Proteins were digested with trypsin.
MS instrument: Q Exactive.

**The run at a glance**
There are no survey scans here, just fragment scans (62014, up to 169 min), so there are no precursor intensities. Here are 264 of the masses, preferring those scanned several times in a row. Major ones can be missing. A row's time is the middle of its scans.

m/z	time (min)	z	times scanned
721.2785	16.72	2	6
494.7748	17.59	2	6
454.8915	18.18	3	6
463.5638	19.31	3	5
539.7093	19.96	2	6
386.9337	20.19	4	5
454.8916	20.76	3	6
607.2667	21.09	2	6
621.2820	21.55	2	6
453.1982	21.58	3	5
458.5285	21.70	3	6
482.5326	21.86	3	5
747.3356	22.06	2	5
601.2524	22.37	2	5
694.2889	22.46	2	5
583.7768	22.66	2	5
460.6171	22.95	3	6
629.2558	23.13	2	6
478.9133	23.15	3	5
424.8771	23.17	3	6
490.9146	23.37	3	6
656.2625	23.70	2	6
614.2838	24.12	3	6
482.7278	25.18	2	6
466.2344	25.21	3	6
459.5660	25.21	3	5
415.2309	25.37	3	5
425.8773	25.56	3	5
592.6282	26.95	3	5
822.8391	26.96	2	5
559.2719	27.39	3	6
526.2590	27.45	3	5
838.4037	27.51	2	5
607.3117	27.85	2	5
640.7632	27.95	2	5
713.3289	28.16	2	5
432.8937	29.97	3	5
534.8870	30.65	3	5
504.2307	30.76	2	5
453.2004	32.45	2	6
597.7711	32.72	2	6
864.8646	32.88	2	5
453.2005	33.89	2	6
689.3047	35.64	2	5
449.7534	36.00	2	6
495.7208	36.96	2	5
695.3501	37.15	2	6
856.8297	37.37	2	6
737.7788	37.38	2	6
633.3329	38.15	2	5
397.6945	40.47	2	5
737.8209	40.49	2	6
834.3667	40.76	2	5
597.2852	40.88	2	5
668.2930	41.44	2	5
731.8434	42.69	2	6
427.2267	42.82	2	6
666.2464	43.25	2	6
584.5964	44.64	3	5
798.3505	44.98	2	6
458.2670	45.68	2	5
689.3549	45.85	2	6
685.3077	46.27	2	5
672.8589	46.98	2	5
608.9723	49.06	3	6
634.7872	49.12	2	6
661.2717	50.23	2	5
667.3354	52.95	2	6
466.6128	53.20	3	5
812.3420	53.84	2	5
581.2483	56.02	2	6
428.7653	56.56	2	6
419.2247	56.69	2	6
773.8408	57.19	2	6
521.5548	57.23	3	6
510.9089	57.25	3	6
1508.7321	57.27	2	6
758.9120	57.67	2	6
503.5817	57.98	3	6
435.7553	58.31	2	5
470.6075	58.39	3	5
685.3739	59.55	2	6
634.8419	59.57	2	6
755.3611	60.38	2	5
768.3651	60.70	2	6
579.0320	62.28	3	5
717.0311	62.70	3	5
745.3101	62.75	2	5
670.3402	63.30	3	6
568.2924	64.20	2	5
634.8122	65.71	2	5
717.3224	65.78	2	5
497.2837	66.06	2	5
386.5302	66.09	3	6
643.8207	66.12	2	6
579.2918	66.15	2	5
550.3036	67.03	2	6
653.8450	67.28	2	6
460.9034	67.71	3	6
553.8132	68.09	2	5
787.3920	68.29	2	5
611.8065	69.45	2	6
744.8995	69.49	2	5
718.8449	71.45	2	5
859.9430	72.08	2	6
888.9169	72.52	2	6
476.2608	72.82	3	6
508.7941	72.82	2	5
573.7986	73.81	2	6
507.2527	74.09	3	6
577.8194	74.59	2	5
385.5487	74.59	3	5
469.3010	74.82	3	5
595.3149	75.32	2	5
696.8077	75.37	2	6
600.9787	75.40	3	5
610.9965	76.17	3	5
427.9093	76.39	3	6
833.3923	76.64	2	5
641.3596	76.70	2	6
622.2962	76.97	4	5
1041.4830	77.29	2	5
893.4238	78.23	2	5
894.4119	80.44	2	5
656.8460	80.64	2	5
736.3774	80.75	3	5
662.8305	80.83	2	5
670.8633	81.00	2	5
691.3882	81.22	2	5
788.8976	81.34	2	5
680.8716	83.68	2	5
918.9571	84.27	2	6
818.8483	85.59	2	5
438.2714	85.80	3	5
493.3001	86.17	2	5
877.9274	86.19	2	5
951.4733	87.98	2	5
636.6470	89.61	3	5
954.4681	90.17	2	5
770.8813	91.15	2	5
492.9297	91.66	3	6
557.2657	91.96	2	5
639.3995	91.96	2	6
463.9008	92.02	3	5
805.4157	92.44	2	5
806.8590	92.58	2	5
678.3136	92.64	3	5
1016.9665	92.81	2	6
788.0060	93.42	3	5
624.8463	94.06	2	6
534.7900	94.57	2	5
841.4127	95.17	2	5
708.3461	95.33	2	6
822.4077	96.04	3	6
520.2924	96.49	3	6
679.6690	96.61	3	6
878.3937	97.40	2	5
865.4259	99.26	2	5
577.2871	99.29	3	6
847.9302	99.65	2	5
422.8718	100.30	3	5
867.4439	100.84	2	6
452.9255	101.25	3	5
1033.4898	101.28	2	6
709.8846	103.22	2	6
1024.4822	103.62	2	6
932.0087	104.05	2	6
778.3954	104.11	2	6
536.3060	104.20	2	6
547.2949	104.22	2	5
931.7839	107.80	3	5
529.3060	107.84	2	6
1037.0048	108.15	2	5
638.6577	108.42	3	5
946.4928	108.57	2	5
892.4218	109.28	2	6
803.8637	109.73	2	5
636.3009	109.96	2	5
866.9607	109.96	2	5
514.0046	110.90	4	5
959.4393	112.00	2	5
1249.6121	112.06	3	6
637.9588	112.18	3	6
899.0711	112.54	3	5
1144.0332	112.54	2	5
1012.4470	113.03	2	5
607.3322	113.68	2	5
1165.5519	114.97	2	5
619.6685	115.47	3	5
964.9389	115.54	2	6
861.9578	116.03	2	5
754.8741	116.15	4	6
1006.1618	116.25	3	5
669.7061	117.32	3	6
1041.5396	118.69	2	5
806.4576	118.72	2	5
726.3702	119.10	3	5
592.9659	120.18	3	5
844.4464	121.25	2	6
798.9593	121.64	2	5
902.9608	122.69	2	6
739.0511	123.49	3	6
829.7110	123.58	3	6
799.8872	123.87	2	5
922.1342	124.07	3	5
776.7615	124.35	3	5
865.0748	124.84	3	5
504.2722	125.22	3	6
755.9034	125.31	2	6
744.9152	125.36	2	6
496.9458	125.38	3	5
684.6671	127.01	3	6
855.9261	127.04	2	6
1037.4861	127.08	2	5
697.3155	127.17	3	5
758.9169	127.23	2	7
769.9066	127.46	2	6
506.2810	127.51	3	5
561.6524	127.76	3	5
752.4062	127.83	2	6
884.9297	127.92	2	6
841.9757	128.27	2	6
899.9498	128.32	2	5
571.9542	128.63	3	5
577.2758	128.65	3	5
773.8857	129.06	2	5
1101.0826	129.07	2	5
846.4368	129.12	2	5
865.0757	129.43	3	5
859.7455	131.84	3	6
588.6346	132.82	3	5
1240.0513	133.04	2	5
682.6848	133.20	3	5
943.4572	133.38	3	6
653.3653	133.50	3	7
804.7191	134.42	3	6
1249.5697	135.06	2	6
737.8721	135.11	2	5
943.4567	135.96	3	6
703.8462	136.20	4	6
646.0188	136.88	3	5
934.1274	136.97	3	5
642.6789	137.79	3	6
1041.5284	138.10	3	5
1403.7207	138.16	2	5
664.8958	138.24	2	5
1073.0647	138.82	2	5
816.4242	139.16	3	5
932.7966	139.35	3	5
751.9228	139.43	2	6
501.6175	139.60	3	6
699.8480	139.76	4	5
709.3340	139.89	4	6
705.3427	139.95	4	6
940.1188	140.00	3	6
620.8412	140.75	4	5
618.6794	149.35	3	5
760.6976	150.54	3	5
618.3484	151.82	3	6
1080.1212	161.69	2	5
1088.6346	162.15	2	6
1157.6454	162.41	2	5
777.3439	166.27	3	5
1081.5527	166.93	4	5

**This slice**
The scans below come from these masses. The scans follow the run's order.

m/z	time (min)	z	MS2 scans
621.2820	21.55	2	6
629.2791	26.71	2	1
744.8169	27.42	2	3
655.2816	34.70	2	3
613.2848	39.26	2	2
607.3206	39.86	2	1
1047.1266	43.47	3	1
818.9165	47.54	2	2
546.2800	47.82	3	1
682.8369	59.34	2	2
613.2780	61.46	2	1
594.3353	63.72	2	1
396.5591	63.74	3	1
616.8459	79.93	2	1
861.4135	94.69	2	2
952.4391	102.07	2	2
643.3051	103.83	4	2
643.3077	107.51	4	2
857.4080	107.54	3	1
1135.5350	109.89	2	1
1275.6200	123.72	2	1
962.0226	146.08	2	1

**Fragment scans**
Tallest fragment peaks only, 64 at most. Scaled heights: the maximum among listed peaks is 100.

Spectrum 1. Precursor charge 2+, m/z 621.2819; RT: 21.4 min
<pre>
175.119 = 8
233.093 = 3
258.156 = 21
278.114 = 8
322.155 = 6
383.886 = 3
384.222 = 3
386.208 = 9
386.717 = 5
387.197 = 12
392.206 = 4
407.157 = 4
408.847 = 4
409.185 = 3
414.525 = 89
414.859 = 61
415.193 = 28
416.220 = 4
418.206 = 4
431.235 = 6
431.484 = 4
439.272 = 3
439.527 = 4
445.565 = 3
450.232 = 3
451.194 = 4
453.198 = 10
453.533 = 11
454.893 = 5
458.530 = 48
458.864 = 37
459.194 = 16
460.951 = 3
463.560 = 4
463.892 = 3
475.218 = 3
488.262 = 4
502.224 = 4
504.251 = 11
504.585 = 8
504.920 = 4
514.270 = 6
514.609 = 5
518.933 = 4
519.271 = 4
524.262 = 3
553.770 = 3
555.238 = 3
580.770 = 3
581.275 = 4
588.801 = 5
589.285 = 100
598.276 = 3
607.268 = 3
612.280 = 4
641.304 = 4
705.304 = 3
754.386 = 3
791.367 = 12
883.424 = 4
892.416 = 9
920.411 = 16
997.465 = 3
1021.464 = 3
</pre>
Peak assignments: 589.29 -> precursor-CH4SO++, 258.16 -> y2-CH4SO, 920.41 -> b7, 791.37 -> b6, 387.20 -> y3-CH4SO, 386.21 -> y6-CH4SO++, 892.42 -> a7, 278.11 -> b2, 175.12 -> y1, 322.16 -> y2, 451.19 -> y3, 502.22 -> b4-H2O, 418.21 -> y6++, 612.28 -> precursor-H2O++, 407.16 -> b3, 705.30 -> y5-NH3
Top candidate: YNEIRDEM[Oxidation]R
Chance of being right: 90%

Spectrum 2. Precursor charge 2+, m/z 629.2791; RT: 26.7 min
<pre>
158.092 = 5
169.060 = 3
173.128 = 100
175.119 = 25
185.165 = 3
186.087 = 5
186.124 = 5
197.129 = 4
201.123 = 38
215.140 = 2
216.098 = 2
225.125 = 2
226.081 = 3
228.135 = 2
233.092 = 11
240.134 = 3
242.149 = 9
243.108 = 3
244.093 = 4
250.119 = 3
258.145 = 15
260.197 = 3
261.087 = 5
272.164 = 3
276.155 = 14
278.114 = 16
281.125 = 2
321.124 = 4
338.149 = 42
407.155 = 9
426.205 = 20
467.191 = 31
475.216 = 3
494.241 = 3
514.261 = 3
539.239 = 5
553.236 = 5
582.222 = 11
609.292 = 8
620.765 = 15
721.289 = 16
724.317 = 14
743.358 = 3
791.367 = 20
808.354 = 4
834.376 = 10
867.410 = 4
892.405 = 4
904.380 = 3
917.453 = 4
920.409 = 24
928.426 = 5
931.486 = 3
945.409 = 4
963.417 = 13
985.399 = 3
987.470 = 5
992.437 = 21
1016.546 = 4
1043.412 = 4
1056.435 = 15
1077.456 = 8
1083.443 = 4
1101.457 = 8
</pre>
Relative to scan 1, this peptide measures about 15.99 Da heavier. Shared peaks include scan 1's b2, b3, b6, b7 and y1. Moved by the same mass, divided by the ion's charge: that scan's y2 to 338.15, y3 to 467.19, y6++ to 426.21.
Peak assignments: 338.15 -> y2, 467.19 -> y3, 175.12 -> y1, 920.41 -> b7, 426.21 -> y6++, 791.37 -> b6, 721.29 -> y5-NH3, 278.11 -> b2, 620.77 -> precursor-NH3++, 963.42 -> y7-NH3, 582.22 -> y4, 834.38 -> y6-NH3, 407.16 -> b3, 1077.46 -> y8-NH3, 158.09 -> y1-NH3, 539.24 -> y8-NH3++, 261.09 -> b2-NH3, 321.12 -> y2-NH3, 1083.44 -> b8, 244.09 -> int. NE, 514.26 -> int. EIRD, 250.12 -> a2, 226.08 -> int. NE-H2O, 216.10 -> int. NE-CO
Top candidate: YNEIRDEM[Dioxidation]R
Chance of being right: 90%

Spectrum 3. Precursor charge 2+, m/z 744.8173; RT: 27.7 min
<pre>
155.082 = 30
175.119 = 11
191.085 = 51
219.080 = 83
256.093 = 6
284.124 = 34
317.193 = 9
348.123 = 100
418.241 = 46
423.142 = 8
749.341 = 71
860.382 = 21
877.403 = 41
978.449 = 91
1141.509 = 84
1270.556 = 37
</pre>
Peak assignments: 348.12 -> b3, 978.45 -> y9, 1141.51 -> y10, 219.08 -> b2, 749.34 -> y7, 191.09 -> a2, 418.24 -> y4, 877.40 -> y8, 1270.56 -> y11, 284.12 -> b3-CH4SO, 155.08 -> b2-CH4SO, 860.38 -> y8-NH3, 175.12 -> y1, 317.19 -> y3
Top candidate: M[Oxidation]AEYTQSEDTAAR
Chance of being right: 99%

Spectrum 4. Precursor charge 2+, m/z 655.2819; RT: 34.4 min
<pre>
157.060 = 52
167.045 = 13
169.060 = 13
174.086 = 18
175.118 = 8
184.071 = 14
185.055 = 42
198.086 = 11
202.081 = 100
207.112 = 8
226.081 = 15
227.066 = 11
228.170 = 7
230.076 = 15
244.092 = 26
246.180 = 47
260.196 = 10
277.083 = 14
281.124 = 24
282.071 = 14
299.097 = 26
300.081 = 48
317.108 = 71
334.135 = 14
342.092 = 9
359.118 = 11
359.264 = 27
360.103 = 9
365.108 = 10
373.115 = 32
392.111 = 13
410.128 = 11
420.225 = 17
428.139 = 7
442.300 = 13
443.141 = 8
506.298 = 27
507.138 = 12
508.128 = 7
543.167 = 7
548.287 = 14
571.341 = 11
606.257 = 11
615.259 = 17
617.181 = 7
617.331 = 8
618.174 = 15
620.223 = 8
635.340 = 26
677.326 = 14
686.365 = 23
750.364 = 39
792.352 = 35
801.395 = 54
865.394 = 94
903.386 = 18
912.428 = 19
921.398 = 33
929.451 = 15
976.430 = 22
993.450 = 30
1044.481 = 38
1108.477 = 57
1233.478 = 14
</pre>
Peak assignments: 202.08 -> b2, 317.11 -> b3, 1108.48 -> y9, 300.08 -> b3-NH3, 246.18 -> y2, 185.06 -> b2-NH3, 750.36 -> y6, 1044.48 -> y9-CH4SO, 993.45 -> y8, 359.26 -> y3, 506.30 -> y4, 244.09 -> int. EN, 635.34 -> y5, 299.10 -> b3-H2O, 686.37 -> y6-CH4SO, 976.43 -> y8-NH3, 174.09 -> a2, 929.45 -> y8-CH4SO, 226.08 -> int. EN-H2O, 230.08 -> int. ND, 277.08 -> int. EM[Oxidation], 184.07 -> b2-H2O, 392.11 -> int. DEM[Oxidation], 442.30 -> y4-CH4SO, 359.12 -> int. NDE, 571.34 -> y5-CH4SO, 617.33 -> y5-H2O, 228.17 -> y2-H2O, 428.14 -> b4-H2O, 543.17 -> b5-NH3
Top candidate: SNDENDEM[Oxidation]LVK
Chance of being right: 99%

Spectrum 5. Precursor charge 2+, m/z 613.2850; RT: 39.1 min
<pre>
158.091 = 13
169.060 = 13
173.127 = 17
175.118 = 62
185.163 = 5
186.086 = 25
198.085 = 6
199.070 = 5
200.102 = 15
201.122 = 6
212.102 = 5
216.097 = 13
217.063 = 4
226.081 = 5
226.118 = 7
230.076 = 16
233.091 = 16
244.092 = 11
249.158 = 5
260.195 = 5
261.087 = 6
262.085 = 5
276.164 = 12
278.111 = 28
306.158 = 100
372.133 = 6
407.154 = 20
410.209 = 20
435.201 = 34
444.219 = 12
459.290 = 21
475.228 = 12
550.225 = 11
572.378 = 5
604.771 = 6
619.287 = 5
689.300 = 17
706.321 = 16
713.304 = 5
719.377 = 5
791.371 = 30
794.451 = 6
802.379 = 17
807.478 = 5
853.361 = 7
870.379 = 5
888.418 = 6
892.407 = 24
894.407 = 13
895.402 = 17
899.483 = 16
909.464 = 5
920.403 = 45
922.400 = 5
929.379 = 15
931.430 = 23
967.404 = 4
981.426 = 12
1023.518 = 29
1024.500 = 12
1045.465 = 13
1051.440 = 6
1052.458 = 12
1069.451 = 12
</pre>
Against scan 1, the neutral mass is about 15.99 Da lighter. Shared peaks include that scan's b2, b3, b6, b7 and y1. Moved by the same mass, divided by the ion's charge: scan 1's y2 to 306.16, y3 to 435.20, y6++ to 410.21.
Peak assignments: 306.16 -> y2, 175.12 -> y1, 920.40 -> b7, 435.20 -> y3, 791.37 -> b6, 278.11 -> b2, 892.41 -> a7, 931.43 -> y7-NH3, 410.21 -> y6++, 407.15 -> b3, 689.30 -> y5-NH3, 802.38 -> y6-NH3, 706.32 -> y5, 158.09 -> y1-NH3, 1045.47 -> y8-NH3, 216.10 -> int. NE-CO, 244.09 -> int. NE, 550.23 -> y4, 261.09 -> b2-NH3, 1051.44 -> b8, 604.77 -> precursor-NH3++, 226.08 -> int. NE-H2O
Top candidate: YNEIRDEMR
Chance of being right: 99%

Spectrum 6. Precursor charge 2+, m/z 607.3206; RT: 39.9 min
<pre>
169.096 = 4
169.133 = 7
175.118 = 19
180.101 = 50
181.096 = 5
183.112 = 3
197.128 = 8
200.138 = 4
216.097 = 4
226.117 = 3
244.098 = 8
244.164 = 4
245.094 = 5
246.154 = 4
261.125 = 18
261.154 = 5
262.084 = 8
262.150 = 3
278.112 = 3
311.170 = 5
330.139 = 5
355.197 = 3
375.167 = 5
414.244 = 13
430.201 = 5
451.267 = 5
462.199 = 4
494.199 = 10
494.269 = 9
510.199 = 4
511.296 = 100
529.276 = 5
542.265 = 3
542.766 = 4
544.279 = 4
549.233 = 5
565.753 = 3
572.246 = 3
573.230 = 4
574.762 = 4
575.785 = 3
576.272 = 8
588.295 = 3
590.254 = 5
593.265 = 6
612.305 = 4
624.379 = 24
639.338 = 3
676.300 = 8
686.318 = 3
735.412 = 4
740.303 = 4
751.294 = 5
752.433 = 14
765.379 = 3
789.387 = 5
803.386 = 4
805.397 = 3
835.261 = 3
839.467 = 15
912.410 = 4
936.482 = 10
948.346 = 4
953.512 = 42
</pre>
Peak assignments: 511.30 -> y5, 953.51 -> y9, 624.38 -> y6, 175.12 -> y1, 261.13 -> b2, 839.47 -> y8, 752.43 -> y7, 414.24 -> y4, 936.48 -> y9-NH3, 494.27 -> y5-NH3, 197.13 -> b2-CH4SO, 262.08 -> int. M[Oxidation]N, 375.17 -> b3, 590.25 -> b5, 311.17 -> b3-CH4SO, 330.14 -> int. NSQ, 573.23 -> b5-NH3, 462.20 -> b4, 542.77 -> y10-NH3++ iso1, 216.10 -> int. SQ, 735.41 -> y7-NH3, 169.10 -> int. PA, 246.15 -> y2, 542.27 -> y10-NH3++, 639.34 -> b6-CH4SO, 686.32 -> b6-NH3, 572.25 -> b5-H2O
Top candidate: LM[Oxidation]NSQLPPAAR
Chance of being right: 99%

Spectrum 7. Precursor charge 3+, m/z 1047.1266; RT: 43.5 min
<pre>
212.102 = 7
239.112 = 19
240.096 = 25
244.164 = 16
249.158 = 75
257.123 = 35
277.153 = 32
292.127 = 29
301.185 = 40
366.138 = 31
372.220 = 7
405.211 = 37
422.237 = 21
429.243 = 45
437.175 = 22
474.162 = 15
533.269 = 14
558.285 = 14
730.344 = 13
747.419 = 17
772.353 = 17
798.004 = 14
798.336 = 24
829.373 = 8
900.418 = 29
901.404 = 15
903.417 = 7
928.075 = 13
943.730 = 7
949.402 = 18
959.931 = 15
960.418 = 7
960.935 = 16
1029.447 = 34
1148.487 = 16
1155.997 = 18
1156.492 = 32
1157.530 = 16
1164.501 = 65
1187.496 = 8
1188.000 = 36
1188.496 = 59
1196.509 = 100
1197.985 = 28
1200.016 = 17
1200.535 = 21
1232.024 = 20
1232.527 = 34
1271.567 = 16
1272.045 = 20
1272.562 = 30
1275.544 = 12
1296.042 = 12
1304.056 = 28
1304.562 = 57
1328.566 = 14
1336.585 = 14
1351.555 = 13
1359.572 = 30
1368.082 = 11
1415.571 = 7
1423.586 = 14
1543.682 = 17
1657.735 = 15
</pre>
Peak assignments: -
Top candidate: unassigned

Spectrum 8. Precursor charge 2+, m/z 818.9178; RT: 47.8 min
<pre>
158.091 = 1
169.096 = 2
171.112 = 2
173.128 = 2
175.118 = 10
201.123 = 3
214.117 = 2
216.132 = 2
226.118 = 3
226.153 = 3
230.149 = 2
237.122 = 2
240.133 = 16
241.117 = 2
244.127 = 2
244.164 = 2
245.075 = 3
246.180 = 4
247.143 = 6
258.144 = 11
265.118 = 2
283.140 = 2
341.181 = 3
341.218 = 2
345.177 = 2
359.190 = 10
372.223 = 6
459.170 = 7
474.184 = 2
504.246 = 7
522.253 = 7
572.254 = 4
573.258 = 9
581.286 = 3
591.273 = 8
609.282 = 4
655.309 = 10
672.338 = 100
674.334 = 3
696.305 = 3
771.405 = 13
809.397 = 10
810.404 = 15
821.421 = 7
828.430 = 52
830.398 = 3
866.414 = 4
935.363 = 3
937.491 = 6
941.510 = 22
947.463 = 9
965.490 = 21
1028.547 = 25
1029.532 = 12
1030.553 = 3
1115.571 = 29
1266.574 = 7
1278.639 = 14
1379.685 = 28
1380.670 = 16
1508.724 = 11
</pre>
Peak assignments: 672.34 -> y7, 828.43 -> y9, 1115.57 -> y12, 1379.69 -> y14, 1028.55 -> y11, 941.51 -> y10, 965.49 -> b9, 240.13 -> b2-H2O, 810.40 -> precursor-NH3++, 1278.64 -> y13, 771.41 -> y8, 258.14 -> b2, 1508.72 -> y15, 809.40 -> b7, 359.19 -> b3, 175.12 -> y1, 655.31 -> y7-NH3, 591.27 -> b5-H2O, 522.25 -> b4, 504.25 -> y5, 937.49 -> a9, 866.41 -> b8, 609.28 -> b5, 201.12 -> int. SL, 341.18 -> b3-H2O, 581.29 -> a5, 173.13 -> int. SL-CO, 345.18 -> int. SSLG, 230.15 -> a2, 237.12 -> int. TY-CO, 171.11 -> int. LG, 265.12 -> int. TY, 241.12 -> b2-NH3, 169.10 -> int. PA, 158.09 -> y1-NH3
Top candidate: KETYSSLGVPASGNAR
Chance of being right: 99%

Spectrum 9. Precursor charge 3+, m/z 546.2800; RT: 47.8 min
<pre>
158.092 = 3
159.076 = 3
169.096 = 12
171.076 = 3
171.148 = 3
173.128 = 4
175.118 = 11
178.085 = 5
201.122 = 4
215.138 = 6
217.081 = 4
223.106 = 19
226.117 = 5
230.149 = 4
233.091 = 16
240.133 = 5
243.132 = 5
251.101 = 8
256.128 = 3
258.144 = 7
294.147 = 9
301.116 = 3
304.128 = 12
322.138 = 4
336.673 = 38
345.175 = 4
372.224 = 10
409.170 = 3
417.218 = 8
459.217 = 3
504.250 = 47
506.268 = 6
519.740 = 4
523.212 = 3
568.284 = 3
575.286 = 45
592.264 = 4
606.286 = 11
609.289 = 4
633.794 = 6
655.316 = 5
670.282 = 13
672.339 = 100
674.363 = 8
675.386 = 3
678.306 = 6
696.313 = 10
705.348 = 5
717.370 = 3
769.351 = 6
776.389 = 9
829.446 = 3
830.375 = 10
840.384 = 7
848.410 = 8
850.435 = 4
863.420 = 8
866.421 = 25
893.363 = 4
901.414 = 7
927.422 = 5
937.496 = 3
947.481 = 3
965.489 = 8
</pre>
The same neutral mass as scan 8, in a different charge state and at about the same time. Shared peaks include that scan's b2, b5, b8, b9, y1, y5 and y7.
Peak assignments: 672.34 -> y7, 504.25 -> y5, 575.29 -> y6, 336.67 -> y7++, 866.42 -> b8, 223.11 -> int. YS-CO, 233.09 -> int. YS-H2O, 169.10 -> int. PA, 175.12 -> y1, 696.31 -> b6, 251.10 -> int. YS, 848.41 -> b8-H2O, 965.49 -> b9, 417.22 -> y4, 258.14 -> b2, 678.31 -> b6-H2O, 655.32 -> y7-NH3, 240.13 -> b2-H2O, 201.12 -> int. SL, 609.29 -> b5, 173.13 -> int. SL-CO, 592.26 -> b5-NH3, 345.18 -> int. SSLG, 230.15 -> a2, 159.08 -> int. AS, 256.13 -> int. PAS, 937.50 -> a9, 158.09 -> y1-NH3, 947.48 -> b9-H2O
Top candidate: KETYSSLGVPASGNAR
Chance of being right: 99%

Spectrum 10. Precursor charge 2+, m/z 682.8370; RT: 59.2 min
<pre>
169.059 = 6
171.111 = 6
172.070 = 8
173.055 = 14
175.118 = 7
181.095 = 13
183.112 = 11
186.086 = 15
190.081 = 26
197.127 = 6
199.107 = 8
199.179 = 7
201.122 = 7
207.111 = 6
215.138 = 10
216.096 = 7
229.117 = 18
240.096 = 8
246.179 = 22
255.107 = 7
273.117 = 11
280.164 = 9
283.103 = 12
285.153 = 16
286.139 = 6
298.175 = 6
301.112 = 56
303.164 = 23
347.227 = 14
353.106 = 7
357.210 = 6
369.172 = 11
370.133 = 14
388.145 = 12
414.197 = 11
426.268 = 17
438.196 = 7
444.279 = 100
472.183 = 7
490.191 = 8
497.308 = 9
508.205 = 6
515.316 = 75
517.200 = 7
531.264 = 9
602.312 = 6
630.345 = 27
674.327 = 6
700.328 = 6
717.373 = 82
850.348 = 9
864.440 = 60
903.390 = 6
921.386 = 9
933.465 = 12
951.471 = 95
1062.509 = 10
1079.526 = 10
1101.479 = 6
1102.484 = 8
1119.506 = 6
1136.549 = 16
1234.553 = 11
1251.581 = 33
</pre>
Peak assignments: 444.28 -> y4, 951.47 -> y9, 717.37 -> y7, 515.32 -> y5, 864.44 -> y8, 301.11 -> int. N[Deamidated]GQ, 1251.58 -> y12, 630.35 -> y6, 246.18 -> y2, 229.12 -> b2, 426.27 -> y4-H2O, 1136.55 -> y11, 186.09 -> int. GQ, 173.06 -> int. N[Deamidated]G, 347.23 -> y3, 181.10 -> int. PT-H2O, 388.15 -> int. N[Deamidated]GQS, 933.47 -> y9-H2O, 414.20 -> b4, 1234.55 -> y12-NH3, 273.12 -> int. GQS, 1062.51 -> y10-NH3, 1079.53 -> y10, 497.31 -> y5-H2O, 850.35 -> b8, 921.39 -> b9, 280.16 -> int. PTV-H2O, 531.26 -> y10-H2O++, 199.11 -> int. PT, 1102.48 -> b11-H2O iso1, 216.10 -> int. QS, 201.12 -> a2, 255.11 -> int. GQS-H2O, 171.11 -> int. PT-CO, 298.18 -> int. PTV, 1101.48 -> b11-H2O, 286.14 -> b3, 903.39 -> b9-H2O, 674.33 -> precursor-NH3++
Top candidate: LN[Deamidated]GQSFSDAPTVK
Chance of being right: 99%

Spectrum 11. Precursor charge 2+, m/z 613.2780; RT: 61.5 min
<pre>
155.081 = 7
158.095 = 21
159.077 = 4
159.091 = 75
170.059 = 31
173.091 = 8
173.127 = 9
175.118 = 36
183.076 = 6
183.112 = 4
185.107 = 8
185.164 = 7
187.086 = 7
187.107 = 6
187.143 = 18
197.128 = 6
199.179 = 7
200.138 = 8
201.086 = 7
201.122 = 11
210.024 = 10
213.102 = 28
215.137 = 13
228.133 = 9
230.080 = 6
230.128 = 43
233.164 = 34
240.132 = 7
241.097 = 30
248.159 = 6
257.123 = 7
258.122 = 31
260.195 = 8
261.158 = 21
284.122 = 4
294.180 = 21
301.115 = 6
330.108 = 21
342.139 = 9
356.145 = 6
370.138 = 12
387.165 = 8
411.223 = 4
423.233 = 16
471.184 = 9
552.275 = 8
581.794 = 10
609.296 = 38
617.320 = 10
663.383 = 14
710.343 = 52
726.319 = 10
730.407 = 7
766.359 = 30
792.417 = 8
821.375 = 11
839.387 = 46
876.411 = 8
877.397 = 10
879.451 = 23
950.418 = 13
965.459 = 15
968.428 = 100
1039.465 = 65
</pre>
Peak assignments: 968.43 -> y8, 159.09 -> imm W, 1039.47 -> y9, 710.34 -> y6, 839.39 -> y7, 230.13 -> a2, 609.30 -> y5, 175.12 -> y1, 258.12 -> b2, 423.23 -> y3, 950.42 -> y8-H2O, 821.38 -> y7-H2O, 552.28 -> y4, 387.17 -> b3, 173.09 -> int. AE-CO, 201.09 -> int. AE, 183.08 -> int. AE-H2O, 159.08 -> int. TG
Top candidate: WAEETGQ[Deamidated]TFR
Chance of being right: 99%

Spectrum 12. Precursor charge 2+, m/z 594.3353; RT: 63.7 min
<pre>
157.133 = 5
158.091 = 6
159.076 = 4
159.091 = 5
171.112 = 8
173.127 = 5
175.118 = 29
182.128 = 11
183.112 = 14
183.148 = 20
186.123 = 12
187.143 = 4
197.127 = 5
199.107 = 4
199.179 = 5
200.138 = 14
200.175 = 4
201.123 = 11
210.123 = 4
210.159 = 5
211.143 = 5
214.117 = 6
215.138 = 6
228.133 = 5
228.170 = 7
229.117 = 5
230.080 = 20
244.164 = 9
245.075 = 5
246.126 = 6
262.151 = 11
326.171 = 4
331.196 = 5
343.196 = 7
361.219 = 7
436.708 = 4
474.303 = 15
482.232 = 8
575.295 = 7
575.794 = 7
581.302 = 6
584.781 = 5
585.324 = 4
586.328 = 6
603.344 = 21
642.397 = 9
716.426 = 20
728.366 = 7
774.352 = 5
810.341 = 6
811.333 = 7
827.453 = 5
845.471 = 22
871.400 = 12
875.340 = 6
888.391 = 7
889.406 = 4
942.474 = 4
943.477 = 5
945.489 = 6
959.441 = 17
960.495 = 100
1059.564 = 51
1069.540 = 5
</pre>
Peak assignments: -
Top candidate: not identified

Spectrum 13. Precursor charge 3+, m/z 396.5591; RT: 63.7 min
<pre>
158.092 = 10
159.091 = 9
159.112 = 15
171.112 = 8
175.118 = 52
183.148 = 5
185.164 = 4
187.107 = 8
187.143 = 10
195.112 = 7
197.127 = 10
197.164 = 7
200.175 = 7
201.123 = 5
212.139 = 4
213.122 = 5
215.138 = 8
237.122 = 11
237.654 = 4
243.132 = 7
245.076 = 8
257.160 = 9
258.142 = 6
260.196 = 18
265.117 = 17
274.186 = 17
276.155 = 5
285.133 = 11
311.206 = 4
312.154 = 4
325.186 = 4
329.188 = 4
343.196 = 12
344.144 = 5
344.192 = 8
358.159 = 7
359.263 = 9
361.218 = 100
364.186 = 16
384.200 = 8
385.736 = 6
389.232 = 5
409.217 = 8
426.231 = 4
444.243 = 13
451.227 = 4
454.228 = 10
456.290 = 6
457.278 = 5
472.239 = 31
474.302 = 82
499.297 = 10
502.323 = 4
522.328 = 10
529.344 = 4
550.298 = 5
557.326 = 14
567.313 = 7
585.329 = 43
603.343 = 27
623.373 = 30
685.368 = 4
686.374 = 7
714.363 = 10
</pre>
Peak assignments: -
Top candidate: no reliable match

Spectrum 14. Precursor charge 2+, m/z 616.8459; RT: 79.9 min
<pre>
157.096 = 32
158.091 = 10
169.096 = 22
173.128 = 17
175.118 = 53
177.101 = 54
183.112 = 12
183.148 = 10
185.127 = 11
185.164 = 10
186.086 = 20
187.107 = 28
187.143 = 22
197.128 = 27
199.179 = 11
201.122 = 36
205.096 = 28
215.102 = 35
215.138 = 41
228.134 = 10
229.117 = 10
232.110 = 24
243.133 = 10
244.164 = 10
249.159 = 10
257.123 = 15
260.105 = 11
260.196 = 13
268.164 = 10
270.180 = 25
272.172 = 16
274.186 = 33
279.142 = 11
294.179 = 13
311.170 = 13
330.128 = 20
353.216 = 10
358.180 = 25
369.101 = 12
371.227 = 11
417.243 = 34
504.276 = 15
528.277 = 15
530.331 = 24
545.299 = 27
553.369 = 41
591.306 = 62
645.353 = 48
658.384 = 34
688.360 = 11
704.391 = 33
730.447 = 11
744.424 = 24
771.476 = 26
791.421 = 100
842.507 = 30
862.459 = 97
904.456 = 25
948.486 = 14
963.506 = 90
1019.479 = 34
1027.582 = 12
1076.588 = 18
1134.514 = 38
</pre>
Peak assignments: 791.42 -> y7, 862.46 -> y8, 963.51 -> y9, 591.31 -> y5, 175.12 -> y1, 274.19 -> y2, 704.39 -> y6, 157.10 -> b2, 270.18 -> b3, 1076.59 -> y10, 504.28 -> y4, 371.23 -> b4, 353.22 -> b4-H2O, 158.09 -> y1-NH3
Top candidate: GVLTASLSTEVR
Chance of being right: 99%

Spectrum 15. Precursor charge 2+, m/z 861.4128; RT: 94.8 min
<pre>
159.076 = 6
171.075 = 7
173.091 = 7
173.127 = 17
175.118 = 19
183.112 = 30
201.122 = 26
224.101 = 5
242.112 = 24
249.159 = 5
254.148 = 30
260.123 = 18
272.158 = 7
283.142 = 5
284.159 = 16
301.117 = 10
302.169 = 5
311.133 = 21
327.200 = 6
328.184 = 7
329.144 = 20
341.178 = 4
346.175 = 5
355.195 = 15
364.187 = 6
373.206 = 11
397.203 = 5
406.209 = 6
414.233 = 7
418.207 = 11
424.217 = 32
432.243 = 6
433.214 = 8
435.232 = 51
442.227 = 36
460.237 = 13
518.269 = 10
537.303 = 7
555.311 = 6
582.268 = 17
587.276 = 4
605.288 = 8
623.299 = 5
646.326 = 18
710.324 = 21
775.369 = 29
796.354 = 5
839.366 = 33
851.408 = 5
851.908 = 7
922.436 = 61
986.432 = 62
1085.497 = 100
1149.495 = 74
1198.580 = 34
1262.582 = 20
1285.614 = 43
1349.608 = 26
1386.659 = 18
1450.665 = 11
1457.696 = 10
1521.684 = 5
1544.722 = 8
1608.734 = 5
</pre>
Peak assignments: -
Top candidate: not identified

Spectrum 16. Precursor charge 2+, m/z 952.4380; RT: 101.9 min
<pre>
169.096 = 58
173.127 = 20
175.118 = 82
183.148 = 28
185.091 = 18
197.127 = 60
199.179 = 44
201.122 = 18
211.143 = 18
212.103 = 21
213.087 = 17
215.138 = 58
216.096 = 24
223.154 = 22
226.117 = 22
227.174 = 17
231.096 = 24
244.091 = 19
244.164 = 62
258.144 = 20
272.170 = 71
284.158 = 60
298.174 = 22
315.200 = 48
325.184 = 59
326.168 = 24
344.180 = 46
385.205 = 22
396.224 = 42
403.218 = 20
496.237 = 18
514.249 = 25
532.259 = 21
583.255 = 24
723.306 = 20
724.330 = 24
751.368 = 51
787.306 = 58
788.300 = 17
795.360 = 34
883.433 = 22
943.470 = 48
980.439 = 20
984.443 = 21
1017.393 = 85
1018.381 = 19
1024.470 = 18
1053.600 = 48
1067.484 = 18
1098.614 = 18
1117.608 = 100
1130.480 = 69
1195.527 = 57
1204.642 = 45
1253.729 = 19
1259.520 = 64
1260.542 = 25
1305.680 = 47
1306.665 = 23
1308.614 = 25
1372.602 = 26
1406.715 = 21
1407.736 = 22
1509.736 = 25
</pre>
Peak assignments: 1017.39 -> y8, 1130.48 -> y9, 1259.52 -> y10, 284.16 -> b3-H2O, 787.31 -> y6, 1195.53 -> y10-CH4SO, 344.18 -> int. ITE, 1372.60 -> y11, 1308.61 -> y11-CH4SO, 514.25 -> b5-H2O, 326.17 -> int. ITE-H2O, 583.26 -> y4, 385.21 -> b4-H2O, 532.26 -> b5, 258.14 -> y2-H2O, 403.22 -> b4, 723.31 -> y6-CH4SO
Top candidate: STITELEITEGM[Oxidation]C[Carbamidomethyl]FEK
Chance of being right: 90%

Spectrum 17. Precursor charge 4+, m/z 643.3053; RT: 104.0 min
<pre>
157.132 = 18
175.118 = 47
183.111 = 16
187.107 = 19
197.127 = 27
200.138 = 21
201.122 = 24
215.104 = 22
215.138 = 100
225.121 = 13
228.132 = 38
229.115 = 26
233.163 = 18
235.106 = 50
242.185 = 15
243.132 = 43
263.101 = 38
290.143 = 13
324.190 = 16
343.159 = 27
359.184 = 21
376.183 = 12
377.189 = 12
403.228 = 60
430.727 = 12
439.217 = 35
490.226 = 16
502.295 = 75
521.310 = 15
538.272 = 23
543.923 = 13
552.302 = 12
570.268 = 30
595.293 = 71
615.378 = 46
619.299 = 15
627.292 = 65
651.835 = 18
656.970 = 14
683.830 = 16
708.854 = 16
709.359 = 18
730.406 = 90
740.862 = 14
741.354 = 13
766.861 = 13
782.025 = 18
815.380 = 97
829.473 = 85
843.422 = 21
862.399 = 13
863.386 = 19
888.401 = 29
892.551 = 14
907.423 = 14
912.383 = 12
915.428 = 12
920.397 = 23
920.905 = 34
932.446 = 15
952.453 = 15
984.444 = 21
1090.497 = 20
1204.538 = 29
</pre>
Peak assignments: 595.29 -> y9-CH4SO++, 627.29 -> y9++, 175.12 -> y1, 228.13 -> b3, 920.91 -> y14++ iso1, 570.27 -> y8++, 888.40 -> y14-CH4SO++, 1204.54 -> b11, 343.16 -> b4, 538.27 -> y8-CH4SO++, 920.40 -> y14++, 984.44 -> y15++, 200.14 -> a3, 1090.50 -> b10, 709.36 -> y11-CH4SO++ iso1, 651.84 -> y10-CH4SO++, 708.85 -> y11-CH4SO++, 490.23 -> b5, 683.83 -> y10++, 952.45 -> y15-CH4SO++, 907.42 -> y6-NH3, 740.86 -> y11++, 377.19 -> y2, 376.18 -> int. LDF
Top candidate: GGLDFLKDDENINSQPFM[Oxidation]RW[Oxidation]R
Chance of being right: 60%
Could also be: GGLDFLKDDENINSQP[Oxidation]FMRW[Oxidation]R (confidence 10%)
The fragments leave the site open.

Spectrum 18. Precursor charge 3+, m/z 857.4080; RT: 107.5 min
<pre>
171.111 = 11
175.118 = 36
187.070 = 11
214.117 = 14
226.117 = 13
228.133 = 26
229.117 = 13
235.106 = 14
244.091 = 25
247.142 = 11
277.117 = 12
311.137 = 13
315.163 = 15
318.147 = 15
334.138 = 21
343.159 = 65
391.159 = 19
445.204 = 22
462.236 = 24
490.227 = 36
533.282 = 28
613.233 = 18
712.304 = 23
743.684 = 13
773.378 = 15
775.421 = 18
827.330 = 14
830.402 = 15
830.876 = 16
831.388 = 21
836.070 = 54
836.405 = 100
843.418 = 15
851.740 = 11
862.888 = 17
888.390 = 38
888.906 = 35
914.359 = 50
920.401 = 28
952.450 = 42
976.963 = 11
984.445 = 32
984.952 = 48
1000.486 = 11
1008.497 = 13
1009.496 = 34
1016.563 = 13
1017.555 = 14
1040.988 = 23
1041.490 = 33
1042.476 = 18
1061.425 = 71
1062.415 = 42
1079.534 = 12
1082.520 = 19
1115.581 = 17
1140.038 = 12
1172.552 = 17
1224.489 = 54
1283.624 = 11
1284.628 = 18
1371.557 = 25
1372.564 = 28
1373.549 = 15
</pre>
Peak assignments: 836.41 -> precursor-CH4SO+++ iso1, 343.16 -> b4, 836.07 -> precursor-CH4SO+++, 984.95 -> y15++ iso1, 952.45 -> y15-CH4SO++, 175.12 -> y1, 490.23 -> b5, 1041.49 -> y16++ iso1, 984.45 -> y15++, 920.40 -> y14++, 228.13 -> b3, 1040.99 -> y16++, 862.89 -> y13++, 315.16 -> a4
Top candidate: GGLDFLKDDENINSQPFM[Oxidation]RW[Oxidation]R
Chance of being right: 25%
Could also be: GGLDFLKDDENINSQP[Oxidation]FM[Oxidation]RWR (confidence 5%)
The fragments leave the site open.

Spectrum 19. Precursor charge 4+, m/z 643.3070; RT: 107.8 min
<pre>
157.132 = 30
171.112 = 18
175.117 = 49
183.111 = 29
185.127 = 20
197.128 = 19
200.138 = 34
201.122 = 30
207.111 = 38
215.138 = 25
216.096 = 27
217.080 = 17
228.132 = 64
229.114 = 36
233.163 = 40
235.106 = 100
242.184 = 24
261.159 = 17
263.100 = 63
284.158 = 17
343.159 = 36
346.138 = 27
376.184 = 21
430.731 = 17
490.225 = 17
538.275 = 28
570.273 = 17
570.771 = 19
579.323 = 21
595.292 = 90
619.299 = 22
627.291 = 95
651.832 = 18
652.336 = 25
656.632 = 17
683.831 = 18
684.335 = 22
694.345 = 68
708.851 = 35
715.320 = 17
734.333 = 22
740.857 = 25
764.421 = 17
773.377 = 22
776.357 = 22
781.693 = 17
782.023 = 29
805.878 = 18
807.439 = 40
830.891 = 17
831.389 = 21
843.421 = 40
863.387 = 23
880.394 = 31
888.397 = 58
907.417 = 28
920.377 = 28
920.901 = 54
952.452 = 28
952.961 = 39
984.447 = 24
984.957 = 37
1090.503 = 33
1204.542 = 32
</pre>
Peak assignments: 627.29 -> y9++, 595.29 -> y9-CH4SO++, 228.13 -> b3, 175.12 -> y1, 952.96 -> y15-CH4SO++ iso1, 984.96 -> y15++ iso1, 343.16 -> b4, 708.85 -> y11-CH4SO++, 200.14 -> a3, 1090.50 -> b10, 1204.54 -> b11, 782.02 -> y18+++ iso1, 907.42 -> y6-NH3, 538.28 -> y8-CH4SO++, 952.45 -> y15-CH4SO++, 652.34 -> y10-CH4SO++ iso1, 740.86 -> y11++, 984.45 -> y15++, 684.34 -> y10++ iso1, 376.18 -> int. LDF, 570.77 -> y8++ iso1, 651.83 -> y10-CH4SO++, 683.83 -> y10++, 781.69 -> y18+++, 490.23 -> b5, 656.63 -> y15+++, 570.27 -> y8++
Top candidate: GGLDFLKDDENINSQPFM[Oxidation]RW[Oxidation]R
Chance of being right: 25%
Could also be: GGLDFLKDDENINSQP[Oxidation]FM[Oxidation]RWR (confidence 5%)
The fragments leave the site open.

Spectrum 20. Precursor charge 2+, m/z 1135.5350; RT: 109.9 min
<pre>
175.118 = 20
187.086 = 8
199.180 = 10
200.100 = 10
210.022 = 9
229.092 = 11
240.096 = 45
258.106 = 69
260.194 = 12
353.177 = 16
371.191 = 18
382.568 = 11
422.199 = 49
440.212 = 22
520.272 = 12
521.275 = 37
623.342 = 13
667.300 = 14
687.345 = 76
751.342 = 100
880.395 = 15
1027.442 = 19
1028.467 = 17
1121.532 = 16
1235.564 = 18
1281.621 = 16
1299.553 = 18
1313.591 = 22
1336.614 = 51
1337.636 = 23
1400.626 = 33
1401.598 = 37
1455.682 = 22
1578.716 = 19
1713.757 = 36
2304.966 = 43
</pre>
Peak assignments: 751.34 -> y7, 687.35 -> y7-CH4SO, 258.11 -> b2, 1336.61 -> y13-CH4SO, 240.10 -> b2-H2O, 1713.76 -> y16, 1400.63 -> y13, 440.21 -> b4-H2O, 1027.44 -> y9, 1235.56 -> y12-CH4SO, 371.19 -> b3, 1299.55 -> y12, 353.18 -> b3-H2O, 880.40 -> y8
Top candidate: EQLSVAEITNSAFEPASM[Oxidation]MAK
Chance of being right: 45%
Could also be: EQLSVAEITNSAFEPASMM[Oxidation]AK (confidence 40%)
The fragments leave the site open.

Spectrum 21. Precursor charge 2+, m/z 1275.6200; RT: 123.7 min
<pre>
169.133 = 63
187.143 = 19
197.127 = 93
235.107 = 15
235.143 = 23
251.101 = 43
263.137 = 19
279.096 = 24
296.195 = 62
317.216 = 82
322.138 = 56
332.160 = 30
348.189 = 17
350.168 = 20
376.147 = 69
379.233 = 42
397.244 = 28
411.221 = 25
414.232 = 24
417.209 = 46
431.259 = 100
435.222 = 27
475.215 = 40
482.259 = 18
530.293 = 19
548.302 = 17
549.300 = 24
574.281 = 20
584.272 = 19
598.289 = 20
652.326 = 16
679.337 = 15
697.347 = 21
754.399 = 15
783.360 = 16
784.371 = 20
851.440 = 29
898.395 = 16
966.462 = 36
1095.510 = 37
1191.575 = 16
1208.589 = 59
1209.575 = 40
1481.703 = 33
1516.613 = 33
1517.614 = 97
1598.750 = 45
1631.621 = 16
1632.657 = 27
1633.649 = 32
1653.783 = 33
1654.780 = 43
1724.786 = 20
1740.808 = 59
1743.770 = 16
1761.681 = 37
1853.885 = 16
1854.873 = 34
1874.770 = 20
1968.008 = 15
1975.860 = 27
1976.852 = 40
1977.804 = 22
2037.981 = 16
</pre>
Peak assignments: 431.26 -> y4, 317.22 -> y3, 1740.81 -> y16, 1208.59 -> y10, 322.14 -> int. SYA, 1654.78 -> y15 iso1, 1095.51 -> y9, 966.46 -> y8, 1653.78 -> y15, 1481.70 -> y13, 332.16 -> b3-H2O, 851.44 -> y7, 435.22 -> int. SYAL, 414.23 -> y4-NH3, 235.14 -> a2, 697.35 -> b6, 350.17 -> b3, 263.14 -> b2, 584.27 -> b5, 348.19 -> int. YAL, 2037.98 -> y19, 1191.58 -> y10-NH3, 1853.89 -> y17, 679.34 -> b6-H2O
Top candidate: YVSYALLSGDSSVLEDRC[Trioxidation]LNGLK
Chance of being right: 85%

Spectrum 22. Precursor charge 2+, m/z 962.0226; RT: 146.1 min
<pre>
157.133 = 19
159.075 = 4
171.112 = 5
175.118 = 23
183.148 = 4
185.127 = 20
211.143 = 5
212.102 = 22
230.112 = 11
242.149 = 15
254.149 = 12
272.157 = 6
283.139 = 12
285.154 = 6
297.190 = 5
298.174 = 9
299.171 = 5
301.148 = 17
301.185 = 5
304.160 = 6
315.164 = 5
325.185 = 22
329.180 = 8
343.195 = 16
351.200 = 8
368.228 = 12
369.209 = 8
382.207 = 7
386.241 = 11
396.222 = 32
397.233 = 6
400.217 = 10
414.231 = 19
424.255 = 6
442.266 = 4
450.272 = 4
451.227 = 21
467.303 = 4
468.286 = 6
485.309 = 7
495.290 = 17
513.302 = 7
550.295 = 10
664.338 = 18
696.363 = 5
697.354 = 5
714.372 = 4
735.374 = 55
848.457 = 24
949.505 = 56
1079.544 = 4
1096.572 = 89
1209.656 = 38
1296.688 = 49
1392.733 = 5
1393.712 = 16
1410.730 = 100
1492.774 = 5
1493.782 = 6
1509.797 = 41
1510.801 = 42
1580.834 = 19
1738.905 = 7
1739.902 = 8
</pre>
Peak assignments: 175.12 -> y1, 495.29 -> b5-H2O, 254.15 -> b3-H2O, 400.22 -> b4, 513.30 -> b5, 485.31 -> a5, 382.21 -> b4-H2O, 272.16 -> b3, 171.11 -> b2, 696.36 -> y13-H2O++
Top candidate: AVTQLGSMLFTRQVSGAR as its M+1 isotope
Chance of being right: 45%

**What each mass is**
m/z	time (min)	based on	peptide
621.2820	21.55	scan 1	YNEIRDEM[Oxidation]R
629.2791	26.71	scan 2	YNEIRDEM[Dioxidation]R
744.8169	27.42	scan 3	M[Oxidation]AEYTQSEDTAAR
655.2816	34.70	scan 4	SNDENDEM[Oxidation]LVK
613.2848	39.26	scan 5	YNEIRDEMR
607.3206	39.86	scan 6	LM[Oxidation]NSQLPPAAR
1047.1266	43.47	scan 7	no label
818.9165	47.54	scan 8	KETYSSLGVPASGNAR
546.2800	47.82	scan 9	KETYSSLGVPASGNAR
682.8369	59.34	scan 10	LN[Deamidated]GQSFSDAPTVK
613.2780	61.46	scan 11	WAEETGQ[Deamidated]TFR
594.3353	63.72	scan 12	no label
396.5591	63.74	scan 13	no label
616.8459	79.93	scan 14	GVLTASLSTEVR
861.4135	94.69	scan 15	no label
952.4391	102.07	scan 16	STITELEITEGM[Oxidation]C[Carbamidomethyl]FEK
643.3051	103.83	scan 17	GGLDFLKDDENINSQPFM[Oxidation]RW[Oxidation]R (uncertain)
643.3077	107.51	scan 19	GGLDFLKDDENINSQPFM[Oxidation]RW[Oxidation]R (only a guess)
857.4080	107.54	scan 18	GGLDFLKDDENINSQPFM[Oxidation]RW[Oxidation]R (only a guess)
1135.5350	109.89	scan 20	EQLSVAEITNSAFEPASM[Oxidation]MAK (site uncertain)
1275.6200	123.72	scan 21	YVSYALLSGDSSVLEDRC[Trioxidation]LNGLK
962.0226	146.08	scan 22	AVTQLGSMLFTRQVSGAR as its M+1 isotope (only a guess)